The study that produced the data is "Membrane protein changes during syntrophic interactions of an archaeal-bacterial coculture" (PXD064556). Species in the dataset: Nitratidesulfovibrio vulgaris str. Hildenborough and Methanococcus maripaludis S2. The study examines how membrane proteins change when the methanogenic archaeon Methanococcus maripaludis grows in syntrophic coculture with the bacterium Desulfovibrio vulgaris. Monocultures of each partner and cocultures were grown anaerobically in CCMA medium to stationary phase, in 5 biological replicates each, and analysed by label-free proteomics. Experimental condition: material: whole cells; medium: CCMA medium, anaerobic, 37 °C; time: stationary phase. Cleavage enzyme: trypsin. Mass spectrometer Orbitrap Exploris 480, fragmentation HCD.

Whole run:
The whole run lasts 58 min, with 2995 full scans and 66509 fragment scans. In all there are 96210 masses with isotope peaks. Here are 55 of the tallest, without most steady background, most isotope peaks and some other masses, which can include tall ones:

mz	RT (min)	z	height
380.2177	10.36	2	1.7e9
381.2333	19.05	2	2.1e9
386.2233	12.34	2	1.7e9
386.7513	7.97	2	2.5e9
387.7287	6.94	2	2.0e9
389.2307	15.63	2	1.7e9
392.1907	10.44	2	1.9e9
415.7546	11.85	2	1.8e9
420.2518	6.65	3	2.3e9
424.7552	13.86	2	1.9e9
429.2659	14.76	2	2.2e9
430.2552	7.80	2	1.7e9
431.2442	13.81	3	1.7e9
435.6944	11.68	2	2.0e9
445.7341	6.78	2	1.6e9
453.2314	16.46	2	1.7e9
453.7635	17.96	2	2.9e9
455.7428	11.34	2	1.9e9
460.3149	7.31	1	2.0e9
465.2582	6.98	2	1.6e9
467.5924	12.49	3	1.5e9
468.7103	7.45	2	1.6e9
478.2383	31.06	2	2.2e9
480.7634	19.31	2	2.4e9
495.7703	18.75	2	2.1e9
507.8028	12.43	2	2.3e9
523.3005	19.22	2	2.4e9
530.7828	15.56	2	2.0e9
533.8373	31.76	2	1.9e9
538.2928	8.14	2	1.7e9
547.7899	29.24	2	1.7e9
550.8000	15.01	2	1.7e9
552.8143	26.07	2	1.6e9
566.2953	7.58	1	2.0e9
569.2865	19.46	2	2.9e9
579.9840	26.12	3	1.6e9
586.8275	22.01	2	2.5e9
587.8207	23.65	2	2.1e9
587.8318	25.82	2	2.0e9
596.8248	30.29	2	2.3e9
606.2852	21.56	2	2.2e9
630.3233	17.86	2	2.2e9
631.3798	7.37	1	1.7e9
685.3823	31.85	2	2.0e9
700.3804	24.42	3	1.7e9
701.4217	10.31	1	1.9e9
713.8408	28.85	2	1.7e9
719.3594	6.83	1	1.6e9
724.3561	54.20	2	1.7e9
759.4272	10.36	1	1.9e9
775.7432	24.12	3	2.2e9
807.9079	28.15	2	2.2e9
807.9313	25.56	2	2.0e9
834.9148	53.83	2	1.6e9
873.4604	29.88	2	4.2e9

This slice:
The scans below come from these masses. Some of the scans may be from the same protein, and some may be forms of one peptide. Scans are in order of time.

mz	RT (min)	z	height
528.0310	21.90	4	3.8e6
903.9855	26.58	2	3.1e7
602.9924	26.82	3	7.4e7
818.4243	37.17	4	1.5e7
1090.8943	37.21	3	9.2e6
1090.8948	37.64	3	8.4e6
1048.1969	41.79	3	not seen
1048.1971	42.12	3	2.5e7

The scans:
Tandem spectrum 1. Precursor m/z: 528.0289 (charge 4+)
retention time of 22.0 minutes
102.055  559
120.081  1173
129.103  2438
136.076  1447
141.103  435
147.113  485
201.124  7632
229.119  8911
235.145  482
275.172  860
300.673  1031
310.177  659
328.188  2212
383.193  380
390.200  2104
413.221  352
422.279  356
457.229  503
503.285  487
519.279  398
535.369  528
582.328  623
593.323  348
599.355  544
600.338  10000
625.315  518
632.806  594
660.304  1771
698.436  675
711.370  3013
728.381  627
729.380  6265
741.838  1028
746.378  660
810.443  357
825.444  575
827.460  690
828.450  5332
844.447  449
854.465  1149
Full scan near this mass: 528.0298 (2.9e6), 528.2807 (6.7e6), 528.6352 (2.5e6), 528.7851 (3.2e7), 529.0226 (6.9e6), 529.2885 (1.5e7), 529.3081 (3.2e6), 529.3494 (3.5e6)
Assignment: PANTRPGSPTGGGNFYIFKK [0.75]
From: ABC transporter, periplasmic substrate-binding protein (DVU_3162, Q725I7, Nitratidesulfovibrio vulgaris), if the peptide is right
Fragment ions: 147.11 = y1 +K | 422.28 = y3 +FK | 535.37 = y4 +I | 698.44 = y5 +Y | 632.81 = b14++ | 129.10 = y1-H2O | 828.45 = y6-NH3 | 728.38 = y14-NH3++ | 854.47 = y16-H2O++ | 141.10 = a2 | 120.08 = imm. F | 136.08 = imm. Y

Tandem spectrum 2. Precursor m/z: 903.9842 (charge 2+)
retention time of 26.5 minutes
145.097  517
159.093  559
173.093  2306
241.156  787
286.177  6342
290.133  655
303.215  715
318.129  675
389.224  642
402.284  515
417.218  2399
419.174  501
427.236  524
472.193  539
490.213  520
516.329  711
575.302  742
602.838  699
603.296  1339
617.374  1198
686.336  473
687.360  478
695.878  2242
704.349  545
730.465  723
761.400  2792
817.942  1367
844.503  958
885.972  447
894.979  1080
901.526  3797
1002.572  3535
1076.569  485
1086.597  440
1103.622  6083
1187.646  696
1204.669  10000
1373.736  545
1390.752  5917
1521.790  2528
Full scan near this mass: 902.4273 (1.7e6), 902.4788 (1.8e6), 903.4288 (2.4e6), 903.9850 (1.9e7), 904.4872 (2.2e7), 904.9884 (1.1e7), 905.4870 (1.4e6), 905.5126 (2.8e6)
Assignment: TAIMWTTTGNLTNVRK [0.99]
From: ABC transporter, periplasmic substrate-binding protein (DVU_3162, Q725I7, Nitratidesulfovibrio vulgaris)
Fragment ions: 303.22 = y2 +RK | 402.28 = y3 +V | 516.33 = y4 +N | 617.37 = y5 +T | 730.47 = y6 +L | 844.50 = y7 +N | 901.53 = y8 +G | 1002.57 = y9 +T | 1103.62 = y10 +T | 1204.67 = y11 +T | 602.84 = y11++ | 1390.75 = y12 +W | 695.88 = y12++ | 1521.79 = y13 +M | 761.40 = y13++ | 817.94 = y14++ +I | 173.09 = b2 +TA | 286.18 = b3 +I | 417.22 = b4 +M | 603.30 = b5 +W | 704.35 = b6 +T | 1086.60 = y10-NH3 | 1187.65 = y11-NH3 | 687.36 = y12-NH3++ | 686.34 = b6-H2O | 145.10 = a2 | 389.22 = a4 | 575.30 = a5 | 894.98 = parent-H2O++ | 290.13 = internal MW-CO | 318.13 = internal MW | 419.17 = internal MWT | 159.09 = imm. W

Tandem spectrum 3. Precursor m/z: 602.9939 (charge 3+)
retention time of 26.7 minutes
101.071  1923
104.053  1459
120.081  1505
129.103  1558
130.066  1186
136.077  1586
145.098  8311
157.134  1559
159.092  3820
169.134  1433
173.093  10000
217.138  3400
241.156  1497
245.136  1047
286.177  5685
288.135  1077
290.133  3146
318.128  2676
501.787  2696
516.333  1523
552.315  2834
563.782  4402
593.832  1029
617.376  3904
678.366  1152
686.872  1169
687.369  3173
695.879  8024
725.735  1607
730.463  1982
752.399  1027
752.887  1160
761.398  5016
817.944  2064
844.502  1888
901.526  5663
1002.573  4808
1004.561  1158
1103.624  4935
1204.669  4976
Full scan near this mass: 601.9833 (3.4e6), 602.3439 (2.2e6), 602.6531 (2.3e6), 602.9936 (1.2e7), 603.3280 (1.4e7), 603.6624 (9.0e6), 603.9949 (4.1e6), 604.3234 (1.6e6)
The same neutral mass as scan 2, at another charge and at about the same time. Recurring here: that scan's y7, y8, y9, y10, y11, y12++, y13++ and y14++.
Assignment: TAIMWTTTGNLTNVRK [0.99]
From: ABC transporter, periplasmic substrate-binding protein (DVU_3162, Q725I7, Nitratidesulfovibrio vulgaris)
Fragment ions: 516.33 = y4 | 617.38 = y5 +T | 730.46 = y6 +L | 844.50 = y7 +N | 901.53 = y8 +G | 1002.57 = y9 +T | 501.79 = y9++ | 1103.62 = y10 +T | 552.32 = y10++ | 1204.67 = y11 +T | 695.88 = y12++ +W | 761.40 = y13++ +M | 817.94 = y14++ +I | 173.09 = b2 +TA | 286.18 = b3 +I | 129.10 = y1-H2O | 593.83 = y11-H2O++ | 686.87 = y12-H2O++ | 687.37 = y12-NH3++ | 752.40 = y13-H2O++ | 752.89 = y13-NH3++ | 145.10 = a2 | 288.14 = internal WT | 290.13 = internal MW-CO | 318.13 = internal MW | 104.05 = imm. M | 159.09 = imm. W

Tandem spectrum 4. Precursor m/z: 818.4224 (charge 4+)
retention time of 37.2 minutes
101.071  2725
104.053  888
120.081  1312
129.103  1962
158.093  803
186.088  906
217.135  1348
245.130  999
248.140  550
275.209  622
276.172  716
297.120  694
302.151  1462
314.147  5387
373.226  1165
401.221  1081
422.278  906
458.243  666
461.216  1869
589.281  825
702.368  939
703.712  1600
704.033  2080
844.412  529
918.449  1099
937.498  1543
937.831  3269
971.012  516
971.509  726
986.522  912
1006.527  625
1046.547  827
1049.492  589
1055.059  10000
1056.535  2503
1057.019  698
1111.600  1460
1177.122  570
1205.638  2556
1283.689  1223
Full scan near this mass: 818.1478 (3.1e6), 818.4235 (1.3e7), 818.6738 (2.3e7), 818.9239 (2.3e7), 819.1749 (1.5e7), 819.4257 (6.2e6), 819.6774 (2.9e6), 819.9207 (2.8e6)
Assignment: NAQFPFGVGMLPANTRPGSPTGGGNFYIFKK [0.90]
From: ABC transporter, periplasmic substrate-binding protein (DVU_3162, Q725I7, Nitratidesulfovibrio vulgaris)
Fragment ions: 275.21 = y2 +KK | 422.28 = y3 +F | 971.01 = y18++ | 1006.53 = y19++ +A | 1055.06 = y20++ +P | 703.71 = y20+++ | 1111.60 = y21++ +L | 1177.12 = y22++ +M | 1205.64 = y23++ +G | 1283.69 = y25++ +GV | 937.50 = y27+++ +PF | 986.52 = y28+++ +F | 186.09 = b2 +NA | 314.15 = b3 +Q | 461.22 = b4 +F | 918.45 = b9 | 1049.49 = b10 +M | 129.10 = y1-H2O | 1056.54 = y9-NH3 | 1046.55 = y20-NH3++ | 297.12 = b3-NH3 | 844.41 = b8-NH3 | 158.09 = a2 | 217.14 = internal FP-CO | 245.13 = internal FP | 276.17 = internal FK | 302.15 = internal PFG | 401.22 = internal PFGV | 458.24 = internal PFGVG | 589.28 = internal PFGVGM | 101.07 = imm. Q | 104.05 = imm. M | 120.08 = imm. F | 937.83 = y27+++ 13C | 971.51 = y18++ 13C

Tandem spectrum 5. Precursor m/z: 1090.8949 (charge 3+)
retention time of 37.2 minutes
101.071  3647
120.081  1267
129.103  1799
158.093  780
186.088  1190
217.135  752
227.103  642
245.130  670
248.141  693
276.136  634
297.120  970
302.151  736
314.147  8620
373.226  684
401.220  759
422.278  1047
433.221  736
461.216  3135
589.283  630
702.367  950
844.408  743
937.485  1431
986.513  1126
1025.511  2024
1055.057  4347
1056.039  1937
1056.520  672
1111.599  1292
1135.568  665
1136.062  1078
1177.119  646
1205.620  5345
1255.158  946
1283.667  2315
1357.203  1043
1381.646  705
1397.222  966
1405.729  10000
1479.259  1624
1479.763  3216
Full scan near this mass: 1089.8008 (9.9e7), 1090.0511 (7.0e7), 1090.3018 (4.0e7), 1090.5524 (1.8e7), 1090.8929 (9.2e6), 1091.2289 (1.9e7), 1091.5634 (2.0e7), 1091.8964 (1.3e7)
Same neutral mass as scan 4, at another charge and at about the same time. Recurring here: that scan's b4, y3, y20++, y21++, y22++, y23++, y25++ and y28+++.
Assignment: NAQFPFGVGMLPANTRPGSPTGGGNFYIFKK [0.90]
From: ABC transporter, periplasmic substrate-binding protein (DVU_3162, Q725I7, Nitratidesulfovibrio vulgaris)
Fragment ions: 422.28 = y3 +FKK | 1055.06 = y20++ | 1111.60 = y21++ +L | 1177.12 = y22++ +M | 1205.62 = y23++ +G | 1255.16 = y24++ +V | 1283.67 = y25++ +G | 1357.20 = y26++ +F | 1405.73 = y27++ +P | 1479.26 = y28++ +F | 986.51 = y28+++ | 186.09 = b2 +NA | 314.15 = b3 +Q | 461.22 = b4 +F | 129.10 = y1-H2O | 1397.22 = y27-NH3++ | 297.12 = b3-NH3 | 844.41 = b8-NH3 | 158.09 = a2 | 433.22 = a4 | 217.14 = internal FP-CO | 245.13 = internal FP | 248.14 = internal QF-CO | 276.14 = internal QF | 302.15 = internal PFG | 401.22 = internal PFGV | 589.28 = internal PFGVGM | 101.07 = imm. Q | 120.08 = imm. F | 1479.76 = y28++ 13C

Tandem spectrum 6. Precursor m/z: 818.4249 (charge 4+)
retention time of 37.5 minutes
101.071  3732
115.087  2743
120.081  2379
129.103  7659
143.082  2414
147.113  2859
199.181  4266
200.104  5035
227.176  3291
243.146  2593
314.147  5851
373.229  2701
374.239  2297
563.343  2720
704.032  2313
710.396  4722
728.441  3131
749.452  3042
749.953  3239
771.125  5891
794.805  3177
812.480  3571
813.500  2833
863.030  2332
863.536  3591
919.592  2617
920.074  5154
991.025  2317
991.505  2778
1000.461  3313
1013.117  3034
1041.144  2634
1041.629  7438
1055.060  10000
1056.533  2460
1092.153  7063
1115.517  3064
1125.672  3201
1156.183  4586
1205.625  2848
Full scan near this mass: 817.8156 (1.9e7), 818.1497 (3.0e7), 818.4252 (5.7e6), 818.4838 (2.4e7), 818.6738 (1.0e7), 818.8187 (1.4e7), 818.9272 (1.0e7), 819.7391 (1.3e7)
Same neutral mass as scan 5, at another charge and at about the same time. The peaks in common include that scan's b3, y20++ and y23++.
Assignment: NAQFPFGVGMLPANTRPGSPTGGGNFYIFKK [0.60]
From: ABC transporter, periplasmic substrate-binding protein (DVU_3162, Q725I7, Nitratidesulfovibrio vulgaris), if the peptide is right
Fragment ions: 147.11 = y1 +K | 1055.06 = y20++ | 1205.63 = y23++ +GML | 314.15 = b3 +NAQ | 129.10 = y1-H2O | 1056.53 = y9-NH3 | 101.07 = imm. Q | 120.08 = imm. F

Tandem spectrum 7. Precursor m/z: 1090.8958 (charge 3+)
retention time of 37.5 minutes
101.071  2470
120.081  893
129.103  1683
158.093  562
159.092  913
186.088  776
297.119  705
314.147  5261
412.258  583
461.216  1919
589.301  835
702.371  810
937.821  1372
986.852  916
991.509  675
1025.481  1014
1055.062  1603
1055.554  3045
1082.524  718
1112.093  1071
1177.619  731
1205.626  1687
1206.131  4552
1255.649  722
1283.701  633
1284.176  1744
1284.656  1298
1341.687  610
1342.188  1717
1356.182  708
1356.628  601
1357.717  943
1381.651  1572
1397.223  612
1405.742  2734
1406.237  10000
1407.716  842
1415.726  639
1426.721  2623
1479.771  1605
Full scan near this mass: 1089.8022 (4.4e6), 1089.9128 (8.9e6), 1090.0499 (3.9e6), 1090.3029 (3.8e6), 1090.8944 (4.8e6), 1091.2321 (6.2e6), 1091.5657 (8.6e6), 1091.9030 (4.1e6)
Same precursor as scan 5 and at about the same time. Shared peaks include that scan's b2, b3, b4, y20++, y23++ and y27++.
Assignment: NAQFPFGVGMLPANTRPGSPTGGGNFYIFKK [0.60]
From: ABC transporter, periplasmic substrate-binding protein (DVU_3162, Q725I7, Nitratidesulfovibrio vulgaris), if the peptide is right
Fragment ions: 1415.73 = y13 | 1055.06 = y20++ | 1205.63 = y23++ +GML | 1405.74 = y27++ | 186.09 = b2 +NA | 314.15 = b3 +Q | 461.22 = b4 +F | 129.10 = y1-H2O | 1397.22 = y27-NH3++ | 297.12 = b3-NH3 | 158.09 = a2 | 101.07 = imm. Q | 120.08 = imm. F | 1055.55 = y20++ 13C | 1206.13 = y23++ 13C

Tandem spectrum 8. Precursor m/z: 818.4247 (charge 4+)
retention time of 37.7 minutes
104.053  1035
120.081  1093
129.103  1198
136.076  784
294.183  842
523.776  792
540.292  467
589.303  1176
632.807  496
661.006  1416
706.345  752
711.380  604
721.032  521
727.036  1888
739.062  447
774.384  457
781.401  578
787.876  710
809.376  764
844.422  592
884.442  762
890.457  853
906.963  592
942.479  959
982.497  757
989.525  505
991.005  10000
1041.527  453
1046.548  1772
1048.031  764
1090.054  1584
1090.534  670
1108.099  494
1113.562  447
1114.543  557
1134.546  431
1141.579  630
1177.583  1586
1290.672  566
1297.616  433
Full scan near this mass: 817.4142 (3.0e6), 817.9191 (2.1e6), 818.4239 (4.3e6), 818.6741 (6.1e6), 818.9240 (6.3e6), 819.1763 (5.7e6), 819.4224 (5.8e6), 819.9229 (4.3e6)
Assignment: KNAQFPFGVGMLPANTRPGSPTGGGNFYIFK [0.90]
From: ABC transporter, periplasmic substrate-binding protein (DVU_3162, Q725I7, Nitratidesulfovibrio vulgaris)
Fragment ions: 294.18 = y2 +FK | 906.96 = y17++ | 942.48 = y18++ +A | 991.01 = y19++ +P | 661.01 = y19+++ | 1141.58 = y22++ +GML | 890.46 = b8 | 989.53 = b9 +V | 1046.55 = b10 +G | 523.78 = b10++ | 1177.58 = b11 +M | 1290.67 = b12 +L | 129.10 = y1-H2O | 982.50 = y19-NH3++ | 540.29 = internal PANTR | 104.05 = imm. M | 120.08 = imm. F | 136.08 = imm. Y

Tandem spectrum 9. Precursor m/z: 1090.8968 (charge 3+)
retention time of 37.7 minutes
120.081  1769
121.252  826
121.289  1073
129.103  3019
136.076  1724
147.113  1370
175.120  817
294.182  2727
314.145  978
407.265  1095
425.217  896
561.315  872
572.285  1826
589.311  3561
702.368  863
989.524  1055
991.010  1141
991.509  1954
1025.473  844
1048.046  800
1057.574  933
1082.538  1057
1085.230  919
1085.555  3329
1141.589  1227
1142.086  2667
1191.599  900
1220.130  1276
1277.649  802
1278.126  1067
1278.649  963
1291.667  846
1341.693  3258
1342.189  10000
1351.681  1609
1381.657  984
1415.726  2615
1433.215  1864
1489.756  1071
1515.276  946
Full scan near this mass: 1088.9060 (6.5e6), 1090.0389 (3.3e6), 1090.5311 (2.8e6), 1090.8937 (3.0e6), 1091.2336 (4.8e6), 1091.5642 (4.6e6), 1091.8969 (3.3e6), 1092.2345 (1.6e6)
The same neutral mass as scan 8, at another charge and at about the same time. Recurring here: scan 8's b9, y2, y19++ and y22++.
Assignment: KNAQFPFGVGMLPANTRPGSPTGGGNFYIFK [0.60]
From: ABC transporter, periplasmic substrate-binding protein (DVU_3162, Q725I7, Nitratidesulfovibrio vulgaris), if the peptide is right
Fragment ions: 147.11 = y1 +K | 294.18 = y2 +F | 407.27 = y3 +I | 991.01 = y19++ | 1141.59 = y22++ +GML | 1341.69 = y26++ | 589.31 = b5 | 989.52 = b9 | 1277.65 = b26++ | 129.10 = y1-H2O | 1085.56 = y10-H2O | 425.22 = b4-NH3 | 572.29 = b5-NH3 | 1342.19 = b27-H2O++ | 561.32 = a5 | 1085.23 = parent-NH3+++ | 314.15 = internal NAQ | 120.08 = imm. F | 136.08 = imm. Y | 991.51 = y19++ 13C | 1142.09 = y22++ 13C

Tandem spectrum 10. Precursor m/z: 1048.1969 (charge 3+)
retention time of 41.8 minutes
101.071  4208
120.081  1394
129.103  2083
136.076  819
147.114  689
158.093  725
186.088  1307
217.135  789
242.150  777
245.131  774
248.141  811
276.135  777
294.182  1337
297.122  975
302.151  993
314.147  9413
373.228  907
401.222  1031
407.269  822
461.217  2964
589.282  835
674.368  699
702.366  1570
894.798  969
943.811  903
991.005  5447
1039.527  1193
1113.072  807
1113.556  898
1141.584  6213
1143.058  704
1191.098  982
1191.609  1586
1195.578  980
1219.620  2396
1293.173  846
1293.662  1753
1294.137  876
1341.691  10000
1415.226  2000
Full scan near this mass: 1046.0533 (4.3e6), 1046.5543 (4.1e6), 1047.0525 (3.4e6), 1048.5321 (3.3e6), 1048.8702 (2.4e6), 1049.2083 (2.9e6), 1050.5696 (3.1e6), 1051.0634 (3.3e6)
Relative to scan 4, the neutral mass is about 128.09 Da lighter. Recurring here: that scan's b2, b3 and b4. Shifted by that mass, divided by the ion's charge: that scan's y2 to 147.11 (y1 here), y3 to 294.18 (y2 here), y20++ to 991.01 (y19++ here), y22++ to 1113.07 (y21++ here), y23++ to 1141.58 (y22++ here).
Assignment: NAQFPFGVGMLPANTRPGSPTGGGNFYIFK [0.90]
From: ABC transporter, periplasmic substrate-binding protein (DVU_3162, Q725I7, Nitratidesulfovibrio vulgaris)
Fragment ions: 147.11 = y1 +K | 294.18 = y2 +F | 407.27 = y3 +I | 991.01 = y19++ | 1113.07 = y21++ +ML | 1141.58 = y22++ +G | 1191.10 = y23++ +V | 1219.62 = y24++ +G | 1293.17 = y25++ +F | 1341.69 = y26++ +P | 1415.23 = y27++ +F | 943.81 = y27+++ | 186.09 = b2 +NA | 314.15 = b3 +Q | 461.22 = b4 +F | 129.10 = y1-H2O | 297.12 = b3-NH3 | 158.09 = a2 | 217.14 = internal FP-CO | 245.13 = internal FP | 248.14 = internal QF-CO | 276.14 = internal QF | 302.15 = internal PFG | 401.22 = internal PFGV | 589.28 = internal PFGVGM | 101.07 = imm. Q | 120.08 = imm. F | 136.08 = imm. Y | 1191.61 = y23++ 13C

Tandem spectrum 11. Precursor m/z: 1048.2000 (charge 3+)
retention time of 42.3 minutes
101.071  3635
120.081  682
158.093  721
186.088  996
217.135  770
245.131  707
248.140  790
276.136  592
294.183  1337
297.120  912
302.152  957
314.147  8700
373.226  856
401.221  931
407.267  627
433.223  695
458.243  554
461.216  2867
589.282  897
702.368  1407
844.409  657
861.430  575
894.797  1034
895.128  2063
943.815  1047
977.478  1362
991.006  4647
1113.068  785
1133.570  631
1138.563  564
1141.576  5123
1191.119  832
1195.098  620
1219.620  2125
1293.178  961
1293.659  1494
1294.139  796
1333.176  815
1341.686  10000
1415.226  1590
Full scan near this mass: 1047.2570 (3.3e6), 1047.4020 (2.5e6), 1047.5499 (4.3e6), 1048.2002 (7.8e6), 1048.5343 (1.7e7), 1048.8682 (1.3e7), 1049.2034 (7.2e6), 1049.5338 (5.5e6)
The same precursor as scan 10. Shared peaks include that scan's y19++, y21++, y22++, y23++, y24++, y26++, y27++ and y27+++.
Assignment: NAQFPFGVGMLPANTRPGSPTGGGNFYIFK [0.90]
From: ABC transporter, periplasmic substrate-binding protein (DVU_3162, Q725I7, Nitratidesulfovibrio vulgaris)
Fragment ions: 294.18 = y2 +FK | 407.27 = y3 +I | 991.01 = y19++ | 1113.07 = y21++ +ML | 1141.58 = y22++ +G | 1191.12 = y23++ +V | 1219.62 = y24++ +G | 1341.69 = y26++ +PF | 1415.23 = y27++ +F | 943.82 = y27+++ | 186.09 = b2 +NA | 314.15 = b3 +Q | 461.22 = b4 +F | 861.43 = b8 | 1333.18 = y26-NH3++ | 297.12 = b3-NH3 | 844.41 = b8-NH3 | 158.09 = a2 | 433.22 = a4 | 217.14 = internal FP-CO | 245.13 = internal FP | 248.14 = internal QF-CO | 276.14 = internal QF | 302.15 = internal PFG | 401.22 = internal PFGV | 458.24 = internal PFGVG | 589.28 = internal PFGVGM | 101.07 = imm. Q | 120.08 = imm. F

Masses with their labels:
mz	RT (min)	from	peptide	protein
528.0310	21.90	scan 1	PANTRPGSPTGGGNFYIFKK (uncertain)	ABC transporter, periplasmic substrate-binding protein (Q725I7), if the peptide is right
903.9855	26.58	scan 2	TAIMWTTTGNLTNVRK	ABC transporter, periplasmic substrate-binding protein (Q725I7)
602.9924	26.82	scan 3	TAIMWTTTGNLTNVRK	ABC transporter, periplasmic substrate-binding protein (Q725I7)
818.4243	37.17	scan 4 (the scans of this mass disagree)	NAQFPFGVGMLPANTRPGSPTGGGNFYIFKK	ABC transporter, periplasmic substrate-binding protein (Q725I7)
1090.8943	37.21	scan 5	NAQFPFGVGMLPANTRPGSPTGGGNFYIFKK	ABC transporter, periplasmic substrate-binding protein (Q725I7)
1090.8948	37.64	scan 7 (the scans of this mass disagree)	NAQFPFGVGMLPANTRPGSPTGGGNFYIFKK (uncertain)	ABC transporter, periplasmic substrate-binding protein (Q725I7), if the peptide is right
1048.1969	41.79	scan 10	NAQFPFGVGMLPANTRPGSPTGGGNFYIFK	ABC transporter, periplasmic substrate-binding protein (Q725I7)
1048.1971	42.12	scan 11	NAQFPFGVGMLPANTRPGSPTGGGNFYIFK	ABC transporter, periplasmic substrate-binding protein (Q725I7)

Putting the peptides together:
- Scans 2, 3, 4, 5, 8, 10 and 11: 4 peptides of ABC transporter, periplasmic substrate-binding protein (DVU_3162, Q725I7, Nitratidesulfovibrio vulgaris). These scans cover residues 271-317 of its 431 residues. Scans 1, 6, 7 and 9 may belong here too.